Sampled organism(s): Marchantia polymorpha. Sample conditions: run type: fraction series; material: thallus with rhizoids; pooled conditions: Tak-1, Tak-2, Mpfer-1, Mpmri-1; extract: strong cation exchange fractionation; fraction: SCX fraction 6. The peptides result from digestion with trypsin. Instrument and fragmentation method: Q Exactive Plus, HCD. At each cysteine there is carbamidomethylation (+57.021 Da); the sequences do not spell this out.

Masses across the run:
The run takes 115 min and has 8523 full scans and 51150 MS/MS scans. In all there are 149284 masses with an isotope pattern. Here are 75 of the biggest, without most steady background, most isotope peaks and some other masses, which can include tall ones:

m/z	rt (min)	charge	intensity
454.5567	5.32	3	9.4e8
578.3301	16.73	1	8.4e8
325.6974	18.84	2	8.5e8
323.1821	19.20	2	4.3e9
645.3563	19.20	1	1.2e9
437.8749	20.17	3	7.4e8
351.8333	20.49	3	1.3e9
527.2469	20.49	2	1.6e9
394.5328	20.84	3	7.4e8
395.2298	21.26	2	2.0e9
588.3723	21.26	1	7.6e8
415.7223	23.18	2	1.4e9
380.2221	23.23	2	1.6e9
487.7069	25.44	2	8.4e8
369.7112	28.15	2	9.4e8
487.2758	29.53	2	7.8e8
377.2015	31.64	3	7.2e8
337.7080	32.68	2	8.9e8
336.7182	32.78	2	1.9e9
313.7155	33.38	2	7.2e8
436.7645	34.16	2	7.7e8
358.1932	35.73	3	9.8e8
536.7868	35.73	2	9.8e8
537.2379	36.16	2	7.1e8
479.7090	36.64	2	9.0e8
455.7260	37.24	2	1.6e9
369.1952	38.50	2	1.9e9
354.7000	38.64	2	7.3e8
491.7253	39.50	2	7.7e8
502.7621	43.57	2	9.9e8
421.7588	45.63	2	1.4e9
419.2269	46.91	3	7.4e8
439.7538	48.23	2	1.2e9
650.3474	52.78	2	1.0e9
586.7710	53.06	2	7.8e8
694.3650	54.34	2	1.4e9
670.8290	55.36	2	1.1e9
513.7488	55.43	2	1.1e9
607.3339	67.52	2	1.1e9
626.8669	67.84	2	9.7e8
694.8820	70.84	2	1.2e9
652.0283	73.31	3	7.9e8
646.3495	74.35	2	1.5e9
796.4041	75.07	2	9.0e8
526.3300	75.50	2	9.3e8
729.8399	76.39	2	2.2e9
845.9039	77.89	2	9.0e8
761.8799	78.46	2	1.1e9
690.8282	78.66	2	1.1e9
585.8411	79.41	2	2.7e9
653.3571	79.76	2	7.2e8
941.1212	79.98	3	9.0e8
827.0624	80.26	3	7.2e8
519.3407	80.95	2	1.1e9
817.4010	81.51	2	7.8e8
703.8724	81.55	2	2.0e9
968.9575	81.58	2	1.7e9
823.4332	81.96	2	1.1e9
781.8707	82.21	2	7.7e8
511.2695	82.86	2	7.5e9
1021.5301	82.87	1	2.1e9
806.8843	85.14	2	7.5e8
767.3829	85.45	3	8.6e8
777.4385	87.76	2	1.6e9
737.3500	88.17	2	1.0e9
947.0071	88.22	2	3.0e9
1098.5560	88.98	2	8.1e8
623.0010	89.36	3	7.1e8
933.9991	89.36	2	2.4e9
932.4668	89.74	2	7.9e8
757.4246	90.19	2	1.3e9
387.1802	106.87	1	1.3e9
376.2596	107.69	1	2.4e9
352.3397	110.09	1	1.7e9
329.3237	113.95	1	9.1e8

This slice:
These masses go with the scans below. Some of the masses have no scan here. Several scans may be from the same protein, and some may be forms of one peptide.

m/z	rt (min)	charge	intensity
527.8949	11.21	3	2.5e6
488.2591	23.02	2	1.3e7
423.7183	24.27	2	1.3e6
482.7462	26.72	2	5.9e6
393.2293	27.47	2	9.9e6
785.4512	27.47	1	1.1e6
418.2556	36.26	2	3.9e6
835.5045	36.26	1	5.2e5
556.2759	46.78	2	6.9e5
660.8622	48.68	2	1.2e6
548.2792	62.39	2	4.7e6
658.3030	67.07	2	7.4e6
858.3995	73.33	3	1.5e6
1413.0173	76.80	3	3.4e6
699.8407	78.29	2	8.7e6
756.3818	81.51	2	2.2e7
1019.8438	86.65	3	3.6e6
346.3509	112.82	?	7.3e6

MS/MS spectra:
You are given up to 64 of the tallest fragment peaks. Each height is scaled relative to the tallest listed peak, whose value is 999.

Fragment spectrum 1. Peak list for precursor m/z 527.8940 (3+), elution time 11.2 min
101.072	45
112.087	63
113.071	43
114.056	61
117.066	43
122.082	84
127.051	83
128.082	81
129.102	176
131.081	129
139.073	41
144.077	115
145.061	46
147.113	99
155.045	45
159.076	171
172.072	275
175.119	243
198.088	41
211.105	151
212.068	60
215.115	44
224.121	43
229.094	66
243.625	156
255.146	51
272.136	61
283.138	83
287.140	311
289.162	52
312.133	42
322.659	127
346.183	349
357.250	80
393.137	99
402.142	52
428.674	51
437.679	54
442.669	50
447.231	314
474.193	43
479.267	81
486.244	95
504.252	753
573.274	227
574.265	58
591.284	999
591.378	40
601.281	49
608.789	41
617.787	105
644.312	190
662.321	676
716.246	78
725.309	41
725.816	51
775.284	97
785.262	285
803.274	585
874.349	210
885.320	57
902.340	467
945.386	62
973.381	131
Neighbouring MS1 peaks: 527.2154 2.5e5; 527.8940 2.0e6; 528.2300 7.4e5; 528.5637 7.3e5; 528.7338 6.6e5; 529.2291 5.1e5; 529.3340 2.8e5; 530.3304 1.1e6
Ions assigned: nothing assigned
Rank 1: unidentified

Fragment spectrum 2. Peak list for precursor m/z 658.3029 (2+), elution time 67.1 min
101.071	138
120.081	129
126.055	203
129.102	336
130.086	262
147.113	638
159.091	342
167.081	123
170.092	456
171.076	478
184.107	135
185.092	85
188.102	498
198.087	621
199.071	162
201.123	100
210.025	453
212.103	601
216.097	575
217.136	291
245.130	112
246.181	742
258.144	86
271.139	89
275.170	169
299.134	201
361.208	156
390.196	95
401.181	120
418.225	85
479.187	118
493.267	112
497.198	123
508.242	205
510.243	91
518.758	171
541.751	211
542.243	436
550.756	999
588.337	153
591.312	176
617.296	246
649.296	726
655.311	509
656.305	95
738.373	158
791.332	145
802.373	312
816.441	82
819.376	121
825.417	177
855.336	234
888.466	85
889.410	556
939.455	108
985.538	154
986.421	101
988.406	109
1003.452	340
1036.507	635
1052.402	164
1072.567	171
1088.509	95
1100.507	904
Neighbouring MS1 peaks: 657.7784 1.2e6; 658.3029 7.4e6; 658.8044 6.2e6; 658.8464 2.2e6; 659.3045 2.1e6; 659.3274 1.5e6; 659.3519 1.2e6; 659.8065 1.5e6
Ions assigned: 147.11 is y1+ | 246.18 is y2+ | 361.21 is y3+ | 508.24 is y4+ | 655.31 is y5+ | 802.37 is y6+ | 889.41 is y7+ | 1003.45 is y8+ | 1100.51 is y9+ | 550.76 is y9++ | 216.10 is b2+ | 129.10 is y1-H2O+ | 130.09 is y1-NH3+ | 591.31 is y5-CH4SO+ | 825.42 is y7-CH4SO+ | 939.46 is y8-CH4SO+ | 986.42 is y8-NH3+ | 1036.51 is y9-CH4SO+ | 518.76 is y9-CH4SO++ | 541.75 is y9-H2O++ | 542.24 is y9-NH3++ | 198.09 is b2-H2O+ | 199.07 is b2-NH3+ | 497.20 is b5-NH3+ | 791.33 is b7-NH3+ | 1052.40 is b9-H2O+ | 101.07 is a1+ | 188.10 is a2+ | 649.30 is p-H2O++ | 167.08 is internal-SP-H2O | 184.11 is internal-PN-CO | 185.09 is internal-SP | 212.10 is internal-PN | 299.13 is internal-SPN | 120.08 is imm(F)
Rank 1: QSPNSFFM[Oxidation]DVK (confidence 0.99)

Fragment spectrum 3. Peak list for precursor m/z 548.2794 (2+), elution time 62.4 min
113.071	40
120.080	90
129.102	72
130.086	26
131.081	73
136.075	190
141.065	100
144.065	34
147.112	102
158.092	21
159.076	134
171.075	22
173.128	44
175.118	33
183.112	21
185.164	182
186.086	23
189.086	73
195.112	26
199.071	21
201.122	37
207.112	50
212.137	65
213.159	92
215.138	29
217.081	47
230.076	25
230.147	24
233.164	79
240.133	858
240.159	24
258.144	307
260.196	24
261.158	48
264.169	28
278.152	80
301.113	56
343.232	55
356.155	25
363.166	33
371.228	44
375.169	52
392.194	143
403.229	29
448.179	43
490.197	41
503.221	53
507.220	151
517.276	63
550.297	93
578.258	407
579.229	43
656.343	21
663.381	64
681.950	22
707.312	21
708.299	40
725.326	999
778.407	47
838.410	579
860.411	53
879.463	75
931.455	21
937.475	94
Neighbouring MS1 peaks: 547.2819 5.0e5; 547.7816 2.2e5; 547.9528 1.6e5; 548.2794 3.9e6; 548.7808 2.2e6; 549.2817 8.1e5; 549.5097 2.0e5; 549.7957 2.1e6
Ions assigned: 147.11 is y1+ | 278.15 is y2+ | 392.19 is y3+ | 507.22 is y4+ | 578.26 is y5+ | 725.33 is y6+ | 363.17 is y6++ | 838.41 is y7+ | 937.48 is y8+ | 159.08 is b2+ | 258.14 is b3+ | 371.23 is b4+ | 129.10 is y1-H2O+ | 130.09 is y1-NH3+ | 375.17 is y3-NH3+ | 490.20 is y4-NH3+ | 707.31 is y6-H2O+ | 708.30 is y6-NH3+ | 141.07 is b2-H2O+ | 240.13 is b3-H2O+ | 131.08 is a2+ | 230.15 is a3+ | 343.23 is a4+ | 173.13 is internal-TV-CO | 183.11 is internal-TV-H2O | 185.16 is internal-VL-CO | 201.12 is internal-TV | 213.16 is internal-VL | 230.08 is internal-DN | 233.16 is internal-LF-CO | 261.16 is internal-LF | 301.11 is internal-ADN | 448.18 is internal-FADN | 120.08 is imm(F)
Rank 1: GTVLFADNMK (confidence 0.99)

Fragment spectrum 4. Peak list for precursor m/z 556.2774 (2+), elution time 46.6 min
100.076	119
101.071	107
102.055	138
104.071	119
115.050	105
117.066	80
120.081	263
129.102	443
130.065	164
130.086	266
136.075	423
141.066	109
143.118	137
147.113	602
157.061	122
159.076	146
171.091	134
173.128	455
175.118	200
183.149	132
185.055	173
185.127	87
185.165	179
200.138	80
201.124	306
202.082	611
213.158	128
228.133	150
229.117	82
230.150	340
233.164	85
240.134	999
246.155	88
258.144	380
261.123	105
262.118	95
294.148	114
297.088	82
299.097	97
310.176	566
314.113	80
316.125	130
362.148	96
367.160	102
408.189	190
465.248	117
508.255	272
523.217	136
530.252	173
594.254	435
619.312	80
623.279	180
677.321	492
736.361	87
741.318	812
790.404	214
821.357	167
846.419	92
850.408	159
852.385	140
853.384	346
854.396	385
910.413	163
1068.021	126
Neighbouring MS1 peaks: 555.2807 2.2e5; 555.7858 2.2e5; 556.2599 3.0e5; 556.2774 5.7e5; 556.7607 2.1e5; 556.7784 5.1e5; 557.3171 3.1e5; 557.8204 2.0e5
Relative to scan 3, the neutral mass is about 16.00 Da heavier. Shared peaks include scan 3's b2+, b3+ and y1+. Shifted by that mass: that scan's y2+ to 294.15, y3+ to 408.19, y4+ to 523.22, y5+ to 594.25, y6+ to 741.32.
Ions assigned: 147.11 is y1+ | 294.15 is y2+ | 408.19 is y3+ | 523.22 is y4+ | 594.25 is y5+ | 741.32 is y6+ | 159.08 is b2+ | 258.14 is b3+ | 129.10 is y1-H2O+ | 130.09 is y1-NH3+ | 530.25 is y5-CH4SO+ | 677.32 is y6-CH4SO+ | 790.40 is y7-CH4SO+ | 141.07 is b2-H2O+ | 240.13 is b3-H2O+ | 230.15 is a3+ | 120.08 is imm(F)
Rank 1: GTVLFADNM[Oxidation]K (confidence 0.99)

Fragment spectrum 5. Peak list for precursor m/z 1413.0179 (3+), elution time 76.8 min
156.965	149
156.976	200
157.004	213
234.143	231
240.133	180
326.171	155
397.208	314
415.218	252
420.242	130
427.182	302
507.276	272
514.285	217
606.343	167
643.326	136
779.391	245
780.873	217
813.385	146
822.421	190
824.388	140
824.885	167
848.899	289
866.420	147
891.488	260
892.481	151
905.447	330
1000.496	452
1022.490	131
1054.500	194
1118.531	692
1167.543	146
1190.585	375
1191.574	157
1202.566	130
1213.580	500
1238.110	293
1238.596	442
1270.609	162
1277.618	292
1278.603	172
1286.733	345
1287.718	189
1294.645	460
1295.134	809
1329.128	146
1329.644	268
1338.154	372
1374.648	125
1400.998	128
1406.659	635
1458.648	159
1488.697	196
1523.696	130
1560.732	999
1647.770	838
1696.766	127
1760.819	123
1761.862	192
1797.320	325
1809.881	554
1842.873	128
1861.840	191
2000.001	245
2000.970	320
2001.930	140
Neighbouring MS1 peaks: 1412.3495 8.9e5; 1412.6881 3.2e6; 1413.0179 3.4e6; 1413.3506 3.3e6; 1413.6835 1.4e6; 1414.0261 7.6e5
Ions assigned: nothing assigned
Rank 1: none found

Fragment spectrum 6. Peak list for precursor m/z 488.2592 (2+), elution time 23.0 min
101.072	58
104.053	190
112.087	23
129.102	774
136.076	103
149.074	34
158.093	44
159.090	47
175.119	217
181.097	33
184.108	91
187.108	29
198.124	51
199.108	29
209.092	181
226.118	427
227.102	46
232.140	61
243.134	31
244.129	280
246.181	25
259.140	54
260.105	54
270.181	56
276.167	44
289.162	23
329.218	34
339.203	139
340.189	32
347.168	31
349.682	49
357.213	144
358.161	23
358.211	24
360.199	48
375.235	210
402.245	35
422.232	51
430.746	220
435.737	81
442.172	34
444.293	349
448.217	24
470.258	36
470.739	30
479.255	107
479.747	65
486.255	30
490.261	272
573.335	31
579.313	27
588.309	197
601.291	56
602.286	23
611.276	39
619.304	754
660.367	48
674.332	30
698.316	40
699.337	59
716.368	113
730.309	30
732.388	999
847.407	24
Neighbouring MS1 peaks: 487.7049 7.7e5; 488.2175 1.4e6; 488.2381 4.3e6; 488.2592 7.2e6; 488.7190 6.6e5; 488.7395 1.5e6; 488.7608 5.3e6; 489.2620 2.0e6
Ions assigned: 175.12 is y1+ | 276.17 is y2+ | 375.24 is y3+ | 490.26 is y4+ | 619.30 is y5+ | 732.39 is y6+ | 430.75 is y7++ | 244.13 is b2+ | 357.21 is b3+ | 486.26 is b4+ | 158.09 is y1-NH3+ | 259.14 is y2-NH3+ | 358.21 is y3-NH3+ | 422.23 is y7-NH3++ | 226.12 is b2-H2O+ | 227.10 is b2-NH3+ | 339.20 is b3-H2O+ | 340.19 is b3-NH3+ | 329.22 is a3+ | 479.26 is p-H2O++ | 479.75 is p-NH3++ | 243.13 is internal-LE | 358.16 is internal-LED | 112.09 is imm(R-NH3)
Rank 1: DKLEDVTR (confidence 0.99)
Apparently also in the isolation window: GAMQGEINR, 2+, precursor 488.24. Ions: 260.11 is b3+ | 289.16 is y2+ | 402.25 is y3+ | 588.31 is y5+ | 716.37 is y6+ | 847.41 is y7+

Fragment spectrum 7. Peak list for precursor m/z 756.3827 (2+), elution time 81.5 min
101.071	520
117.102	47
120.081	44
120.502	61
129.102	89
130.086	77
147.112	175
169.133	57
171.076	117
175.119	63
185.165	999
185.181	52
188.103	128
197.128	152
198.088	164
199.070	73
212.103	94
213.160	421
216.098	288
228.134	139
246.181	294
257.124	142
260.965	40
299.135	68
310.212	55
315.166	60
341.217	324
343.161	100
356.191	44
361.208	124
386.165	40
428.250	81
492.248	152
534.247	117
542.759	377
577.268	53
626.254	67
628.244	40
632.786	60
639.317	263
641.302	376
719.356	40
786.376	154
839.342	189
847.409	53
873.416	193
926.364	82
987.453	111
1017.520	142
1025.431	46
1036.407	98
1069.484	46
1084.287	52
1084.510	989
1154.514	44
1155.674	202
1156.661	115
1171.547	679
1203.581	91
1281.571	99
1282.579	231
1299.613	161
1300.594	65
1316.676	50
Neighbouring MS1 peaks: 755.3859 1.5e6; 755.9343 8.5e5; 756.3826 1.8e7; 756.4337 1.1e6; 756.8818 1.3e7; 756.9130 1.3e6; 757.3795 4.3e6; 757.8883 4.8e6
Against scan 2, this peptide measures about 196.16 Da heavier. Shared peaks include that scan's y1+, y2+ and y3+.
Ions assigned: 147.11 is y1+ | 246.18 is y2+ | 361.21 is y3+ | 492.25 is y4+ | 639.32 is y5+ | 873.42 is y7+ | 987.45 is y8+ | 1084.51 is y9+ | 542.76 is y9++ | 1171.55 is y10+ | 1299.61 is y11+ | 213.16 is b2+ | 341.22 is b3+ | 428.25 is b4+ | 129.10 is y1-H2O+ | 130.09 is y1-NH3+ | 534.25 is y9-NH3++ | 1154.51 is y10-NH3+ | 577.27 is y10-H2O++ | 1282.58 is y11-NH3+ | 641.30 is y11-H2O++ | 185.17 is a2+ | 188.10 is internal-QS-CO | 198.09 is internal-QS-H2O | 212.10 is internal-PN | 216.10 is internal-QS | 228.13 is internal-VQ | 299.14 is internal-SPN | 315.17 is internal-VQS | 386.17 is internal-SPNS | 101.07 is imm(Q) | 120.08 is imm(F)
Rank 1: LVQSPNSFFMDVK (confidence 0.99)

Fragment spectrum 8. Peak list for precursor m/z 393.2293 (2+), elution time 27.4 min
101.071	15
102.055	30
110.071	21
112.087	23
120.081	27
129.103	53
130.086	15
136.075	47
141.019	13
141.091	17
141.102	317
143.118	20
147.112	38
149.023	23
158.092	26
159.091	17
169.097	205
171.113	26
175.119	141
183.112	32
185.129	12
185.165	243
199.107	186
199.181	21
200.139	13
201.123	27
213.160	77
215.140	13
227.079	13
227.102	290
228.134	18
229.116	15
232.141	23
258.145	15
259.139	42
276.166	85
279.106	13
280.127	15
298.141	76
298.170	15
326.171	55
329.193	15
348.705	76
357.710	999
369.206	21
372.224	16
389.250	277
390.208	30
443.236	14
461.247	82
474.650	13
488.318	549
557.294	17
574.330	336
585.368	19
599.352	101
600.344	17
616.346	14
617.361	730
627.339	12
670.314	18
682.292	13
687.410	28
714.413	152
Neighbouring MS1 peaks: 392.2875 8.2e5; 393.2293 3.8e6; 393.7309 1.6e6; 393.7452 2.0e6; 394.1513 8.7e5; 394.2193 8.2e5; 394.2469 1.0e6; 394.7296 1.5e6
Ions assigned: 175.12 is y1+ | 276.17 is y2+ | 389.25 is y3+ | 488.32 is y4+ | 617.36 is y5+ | 714.41 is y6+ | 357.71 is y6++ | 169.10 is b2+ | 298.14 is b3+ | 158.09 is y1-NH3+ | 259.14 is y2-NH3+ | 372.22 is y3-NH3+ | 599.35 is y5-H2O+ | 348.71 is y6-H2O++ | 280.13 is b3-H2O+ | 141.10 is a2+ | 199.11 is internal-PE-CO | 201.12 is internal-EV-CO | 215.14 is internal-LT | 227.10 is internal-PE | 229.12 is internal-EV | 326.17 is internal-PEV | 102.06 is imm(E) | 112.09 is imm(R-NH3)
Rank 1: APEVLTR (confidence 0.99)
Apparently also in the isolation window: VILATNR, 2+, precursor 393.75. Ions: 213.16 is b2+ | 390.21 is y3+ | 461.25 is y4+ | 574.33 is y5+ | 687.41 is y6+

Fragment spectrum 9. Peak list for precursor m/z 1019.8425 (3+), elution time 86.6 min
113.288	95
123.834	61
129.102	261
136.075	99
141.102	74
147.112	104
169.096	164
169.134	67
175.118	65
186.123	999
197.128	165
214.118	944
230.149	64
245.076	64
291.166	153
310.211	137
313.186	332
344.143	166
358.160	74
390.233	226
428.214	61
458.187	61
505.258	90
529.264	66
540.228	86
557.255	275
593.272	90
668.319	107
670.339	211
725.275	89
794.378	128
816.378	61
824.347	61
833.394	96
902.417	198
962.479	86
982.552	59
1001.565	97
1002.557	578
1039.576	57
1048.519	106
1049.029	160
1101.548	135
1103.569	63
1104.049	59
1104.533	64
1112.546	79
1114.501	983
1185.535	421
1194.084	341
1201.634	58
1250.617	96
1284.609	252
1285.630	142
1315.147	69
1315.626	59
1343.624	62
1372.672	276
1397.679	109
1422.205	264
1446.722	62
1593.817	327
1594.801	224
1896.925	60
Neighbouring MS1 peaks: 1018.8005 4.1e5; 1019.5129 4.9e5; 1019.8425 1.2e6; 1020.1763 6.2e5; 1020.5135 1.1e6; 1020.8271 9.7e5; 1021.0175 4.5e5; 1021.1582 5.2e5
Ions assigned: 147.11 is y1+ | 291.17 is y3+ | 390.23 is y4+ | 505.26 is y5+ | 668.32 is y6+ | 902.42 is y8+ | 1114.50 is y10+ | 1185.54 is y11+ | 593.27 is y11++ | 1284.61 is y12+ | 1397.68 is y13+ | 1593.82 is y15+ | 1048.52 is y20++ | 1112.55 is y21++ | 1194.08 is y22++ | 1250.62 is y23++ | 1315.15 is y24++ | 1372.67 is y25++ | 1422.21 is y26++ | 214.12 is b2+ | 313.19 is b3+ | 428.21 is b4+ | 557.26 is b5+ | 670.34 is b6+ | 833.39 is b7+ | 129.10 is y1-H2O+ | 1103.57 is y21-H2O++ | 1104.05 is y21-NH3++ | 540.23 is b5-NH3+ | 816.38 is b7-NH3+ | 1446.72 is b27-H2O++ | 186.12 is a2+ | 141.10 is internal-AP-CO | 169.10 is internal-AP | 169.13 is internal-PV-CO | 197.13 is internal-PV | 230.15 is internal-TK | 245.08 is internal-DE | 310.21 is internal-PVI | 344.14 is internal-VDE | 358.16 is internal-DEI | 725.28 is internal-PDSFYD | 136.08 is imm(Y) | 1049.03 is y20++ M+1
Rank 1: NVVDEIYQGDTTKPVIVAPDSFYDVGSK with an M+1 precursor (confidence 0.99)

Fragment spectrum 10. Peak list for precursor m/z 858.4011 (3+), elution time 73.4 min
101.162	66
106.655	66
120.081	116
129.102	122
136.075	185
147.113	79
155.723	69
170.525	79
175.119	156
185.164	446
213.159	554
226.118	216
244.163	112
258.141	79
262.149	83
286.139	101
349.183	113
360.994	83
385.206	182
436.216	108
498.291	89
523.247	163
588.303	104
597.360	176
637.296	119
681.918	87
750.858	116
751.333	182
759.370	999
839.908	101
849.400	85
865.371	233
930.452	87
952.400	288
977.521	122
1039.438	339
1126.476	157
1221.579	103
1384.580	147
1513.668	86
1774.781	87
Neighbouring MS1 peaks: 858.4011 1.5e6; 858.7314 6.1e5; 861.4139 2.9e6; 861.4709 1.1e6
Ions assigned: 175.12 is y1+ | 262.15 is y2+ | 349.18 is y3+ | 436.22 is y4+ | 523.25 is y5+ | 637.30 is y6+ | 751.33 is y7+ | 865.37 is y8+ | 952.40 is y9+ | 1039.44 is y10+ | 1126.48 is y11+ | 1384.58 is y14+ | 213.16 is b2+ | 597.36 is b6+ | 185.16 is a2+ | 286.14 is internal-DGL | 385.21 is internal-LVDG | 136.08 is imm(Y)
Rank 1: VLVDGLVDTYNGSNSSSNNNSSSSR (confidence 0.90)

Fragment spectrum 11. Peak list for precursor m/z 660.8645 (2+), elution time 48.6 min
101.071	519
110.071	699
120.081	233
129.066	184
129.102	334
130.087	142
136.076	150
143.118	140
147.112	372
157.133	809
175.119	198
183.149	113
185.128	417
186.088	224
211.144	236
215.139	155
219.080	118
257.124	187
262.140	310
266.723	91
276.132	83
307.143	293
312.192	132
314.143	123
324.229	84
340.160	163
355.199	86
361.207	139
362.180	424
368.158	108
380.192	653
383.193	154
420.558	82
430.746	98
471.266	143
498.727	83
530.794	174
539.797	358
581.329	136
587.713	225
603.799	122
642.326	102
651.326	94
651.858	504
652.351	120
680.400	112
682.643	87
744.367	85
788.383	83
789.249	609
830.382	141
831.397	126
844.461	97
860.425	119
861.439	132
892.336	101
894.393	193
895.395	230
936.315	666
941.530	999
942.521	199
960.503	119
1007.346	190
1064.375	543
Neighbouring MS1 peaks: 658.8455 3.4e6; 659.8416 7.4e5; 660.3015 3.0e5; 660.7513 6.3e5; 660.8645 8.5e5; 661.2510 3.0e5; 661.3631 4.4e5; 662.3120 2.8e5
Ions assigned: 147.11 is y1+ | 262.14 is y2+ | 361.21 is y3+ | 844.46 is y8+ | 941.53 is y9+ | 471.27 is y9++ | 539.80 is y10++ | 380.19 is b3+ | 861.44 is b8+ | 960.50 is b9+ | 129.10 is y1-H2O+ | 130.09 is y1-NH3+ | 530.79 is y10-H2O++ | 362.18 is b3-H2O+ | 744.37 is b7-H2O+ | 215.14 is a2+ | 651.86 is p-H2O++ | 652.35 is p-NH3++ | 383.19 is internal-PGEV | 581.33 is internal-PGEVVV | 110.07 is imm(H)
Rank 1: EIHPGEVVVVDK (confidence 0.99)

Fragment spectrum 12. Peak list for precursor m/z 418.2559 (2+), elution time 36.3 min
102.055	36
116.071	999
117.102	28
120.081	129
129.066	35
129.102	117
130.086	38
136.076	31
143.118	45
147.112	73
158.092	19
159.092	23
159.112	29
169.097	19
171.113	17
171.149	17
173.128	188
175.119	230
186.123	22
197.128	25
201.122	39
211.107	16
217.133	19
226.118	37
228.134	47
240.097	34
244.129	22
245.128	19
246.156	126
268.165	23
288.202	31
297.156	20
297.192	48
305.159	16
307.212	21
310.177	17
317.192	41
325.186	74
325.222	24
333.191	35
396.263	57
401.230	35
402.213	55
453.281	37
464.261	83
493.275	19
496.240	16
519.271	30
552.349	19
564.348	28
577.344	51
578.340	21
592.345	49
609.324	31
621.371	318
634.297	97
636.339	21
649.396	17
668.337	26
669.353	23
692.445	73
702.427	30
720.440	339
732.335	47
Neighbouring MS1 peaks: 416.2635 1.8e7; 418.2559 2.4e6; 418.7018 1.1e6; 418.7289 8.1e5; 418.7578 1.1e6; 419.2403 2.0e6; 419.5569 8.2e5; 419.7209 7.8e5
Ions assigned: 116.07 is y1+ | 325.22 is b3+ | 396.26 is b4+ | 564.35 is b6+ | 621.37 is b7+ | 720.44 is b8+ | 197.13 is y2-H2O+ | 325.19 is y4-H2O+ | 307.21 is b3-H2O+ | 702.43 is b8-H2O+ | 692.45 is a8+ | 129.07 is internal-AG | 143.12 is internal-VA-CO | 169.10 is internal-AP | 171.11 is internal-VA | 226.12 is internal-PAG | 228.13 is internal-AGV | 268.17 is internal-PVA | 297.16 is internal-APAG | 493.28 is internal-PVAPAG
Rank 1: KPVAPAGVP (confidence 0.98)

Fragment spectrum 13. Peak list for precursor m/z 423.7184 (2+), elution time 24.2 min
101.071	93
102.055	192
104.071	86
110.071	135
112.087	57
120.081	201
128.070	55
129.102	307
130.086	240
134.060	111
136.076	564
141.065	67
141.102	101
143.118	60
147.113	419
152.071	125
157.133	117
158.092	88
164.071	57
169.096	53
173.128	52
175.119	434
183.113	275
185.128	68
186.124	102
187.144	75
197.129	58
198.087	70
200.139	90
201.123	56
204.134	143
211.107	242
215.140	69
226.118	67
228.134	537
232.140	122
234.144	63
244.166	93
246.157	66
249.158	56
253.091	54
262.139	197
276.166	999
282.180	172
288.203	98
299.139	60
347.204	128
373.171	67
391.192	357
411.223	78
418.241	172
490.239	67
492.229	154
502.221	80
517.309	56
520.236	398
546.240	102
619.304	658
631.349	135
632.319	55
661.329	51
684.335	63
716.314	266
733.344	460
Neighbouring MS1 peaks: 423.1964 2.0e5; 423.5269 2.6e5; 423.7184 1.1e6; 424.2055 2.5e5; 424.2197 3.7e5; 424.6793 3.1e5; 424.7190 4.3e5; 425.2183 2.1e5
Ions assigned: 175.12 is y1+ | 276.17 is y2+ | 391.19 is y3+ | 520.24 is y4+ | 619.30 is y5+ | 733.34 is y6+ | 228.13 is b2+ | 158.09 is y1-NH3+ | 502.22 is y4-H2O+ | 716.31 is y6-NH3+ | 211.11 is b2-NH3+ | 200.14 is a2+ | 102.06 is imm(E) | 112.09 is imm(R-NH3)
Rank 1: LNVEDTR (confidence 0.99)

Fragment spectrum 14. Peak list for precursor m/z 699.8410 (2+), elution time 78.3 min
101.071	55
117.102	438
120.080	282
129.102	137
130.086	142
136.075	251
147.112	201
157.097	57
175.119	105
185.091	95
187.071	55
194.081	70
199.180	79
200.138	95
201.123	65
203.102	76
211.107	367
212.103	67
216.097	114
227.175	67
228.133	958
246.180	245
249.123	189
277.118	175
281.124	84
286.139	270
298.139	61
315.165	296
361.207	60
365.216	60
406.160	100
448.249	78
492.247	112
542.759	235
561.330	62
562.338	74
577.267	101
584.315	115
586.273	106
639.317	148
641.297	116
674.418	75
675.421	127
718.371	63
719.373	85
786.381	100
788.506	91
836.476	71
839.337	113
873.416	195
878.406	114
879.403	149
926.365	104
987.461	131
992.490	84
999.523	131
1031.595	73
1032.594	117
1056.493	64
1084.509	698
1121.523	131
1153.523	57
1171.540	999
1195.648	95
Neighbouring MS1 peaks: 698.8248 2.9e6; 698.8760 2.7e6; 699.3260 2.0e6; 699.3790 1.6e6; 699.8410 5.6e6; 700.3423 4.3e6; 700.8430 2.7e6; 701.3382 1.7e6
Relative to scan 7, the neutral mass is about 113.08 Da lighter. Recurring here: that scan's y3+, y4+, y5+, y7+, y8+, y9+, y9++ and y10+. Shifted by that mass: scan 7's b3+ to 228.13 (b2+ here), b4+ to 315.17 (b3+ here).
Ions assigned: 147.11 is y1+ | 246.18 is y2+ | 361.21 is y3+ | 492.25 is y4+ | 639.32 is y5+ | 786.38 is y6+ | 873.42 is y7+ | 987.46 is y8+ | 1084.51 is y9+ | 542.76 is y9++ | 1171.54 is y10+ | 586.27 is y10++ | 228.13 is b2+ | 315.17 is b3+ | 129.10 is y1-H2O+ | 130.09 is y1-NH3+ | 1153.52 is y10-H2O+ | 577.27 is y10-H2O++ | 641.30 is y11-H2O++ | 211.11 is b2-NH3+ | 298.14 is b3-NH3+ | 200.14 is a2+ | 157.10 is internal-SP-CO | 185.09 is internal-SP | 212.10 is internal-PN | 216.10 is internal-QS | 101.07 is imm(Q) | 120.08 is imm(F)
Rank 1: VQSPNSFFMDVK (confidence 0.99)

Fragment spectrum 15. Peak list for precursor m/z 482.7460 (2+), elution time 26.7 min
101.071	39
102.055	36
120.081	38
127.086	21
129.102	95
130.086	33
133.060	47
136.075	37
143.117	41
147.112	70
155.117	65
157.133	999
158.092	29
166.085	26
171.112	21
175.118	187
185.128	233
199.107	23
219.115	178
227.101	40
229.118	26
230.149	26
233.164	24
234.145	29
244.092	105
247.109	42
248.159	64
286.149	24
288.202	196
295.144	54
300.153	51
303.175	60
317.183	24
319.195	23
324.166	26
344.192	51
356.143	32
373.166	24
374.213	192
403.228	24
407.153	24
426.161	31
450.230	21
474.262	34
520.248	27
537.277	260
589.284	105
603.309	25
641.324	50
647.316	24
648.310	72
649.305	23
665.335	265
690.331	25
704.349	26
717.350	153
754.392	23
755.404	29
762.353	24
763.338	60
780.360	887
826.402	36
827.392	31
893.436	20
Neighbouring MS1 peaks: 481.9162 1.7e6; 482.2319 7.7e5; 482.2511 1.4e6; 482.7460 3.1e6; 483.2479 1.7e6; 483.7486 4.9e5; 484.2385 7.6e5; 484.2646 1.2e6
Ions assigned: 175.12 is y1+ | 303.18 is y2+ | 374.21 is y3+ | 537.28 is y4+ | 665.34 is y5+ | 780.36 is y6+ | 893.44 is y7+ | 185.13 is b2+ | 300.15 is b3+ | 158.09 is y1-NH3+ | 286.15 is y2-NH3+ | 520.25 is y4-NH3+ | 648.31 is y5-NH3+ | 762.35 is y6-H2O+ | 763.34 is y6-NH3+ | 157.13 is a2+ | 229.12 is internal-ID | 244.09 is internal-DQ | 407.15 is internal-DQY | 101.07 is imm(Q) | 136.08 is imm(Y)
Rank 1: AIDQYAQR (confidence 0.99)
Apparently also in the isolation window: M[Oxidation]VNEADLR, 2+, precursor 482.23. Ions: 247.11 is b2+ | 288.20 is y2+ | 403.23 is y3+ | 474.26 is y4+ | 603.31 is y5+ | 717.35 is y6+

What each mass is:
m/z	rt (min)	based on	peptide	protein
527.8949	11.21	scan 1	unlabelled	-
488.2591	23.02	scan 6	DKLEDVTR	catechol O-methyltransferase (A0A176WAD1)
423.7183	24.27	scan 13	LNVEDTR	amidophosphoribosyltransferase (A0A176VE71)
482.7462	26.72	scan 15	AIDQYAQR	catechol O-methyltransferase (A0A176WAD1)
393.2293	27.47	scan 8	APEVLTR	catechol O-methyltransferase (A0A176WAD1)
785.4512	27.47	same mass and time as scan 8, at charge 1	APEVLTR	catechol O-methyltransferase (A0A176WAD1)
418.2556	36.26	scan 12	KPVAPAGVP	amidophosphoribosyltransferase (A0A176VE71)
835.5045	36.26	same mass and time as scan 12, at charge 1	KPVAPAGVP	amidophosphoribosyltransferase (A0A176VE71)
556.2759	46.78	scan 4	GTVLFADNM[Oxidation]K	catechol O-methyltransferase (A0A176WAD1)
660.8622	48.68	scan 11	EIHPGEVVVVDK	amidophosphoribosyltransferase (A0A176VE71)
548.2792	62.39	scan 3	GTVLFADNMK	catechol O-methyltransferase (A0A176WAD1)
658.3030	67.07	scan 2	QSPNSFFM[Oxidation]DVK	40S ribosomal protein S27 (A0AAF6BGL9)
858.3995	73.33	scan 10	VLVDGLVDTYNGSNSSSNNNSSSSR	amidophosphoribosyltransferase (A0A176VE71)
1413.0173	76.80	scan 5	unlabelled	-
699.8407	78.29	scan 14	VQSPNSFFMDVK	40S ribosomal protein S27 (A0AAF6BGL9)
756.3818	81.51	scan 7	LVQSPNSFFMDVK	40S ribosomal protein S27 (A0AAF6BGL9)
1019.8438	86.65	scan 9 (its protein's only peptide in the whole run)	NVVDEIYQGDTTKPVIVAPDSFYDVGSK with an M+1 precursor	Beta-glucuronidase C-terminal domain-containing protein (A0A176WPR6) (rests on one peptide)
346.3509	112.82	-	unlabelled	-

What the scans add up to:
- Scans 2, 7 and 14: 3 peptides of 40S ribosomal protein S27 (Mp_5g09510, A0AAF6BGL9). These scans cover residues 26-38 of its 86 residues.
- Scans 3, 4, 6, 8 and 15: 4 peptides of catechol O-methyltransferase (AXG93_4486s1130, A0A176WAD1). These scans cover residues 2-8, 53-60, 146-153 and 191-200 of its 244 residues.
- Scans 10, 11, 12 and 13: 4 peptides of amidophosphoribosyltransferase (AXG93_4182s1270, A0A176VE71). These scans cover residues 585-596, 776-782 and 838-871 of its 871 residues.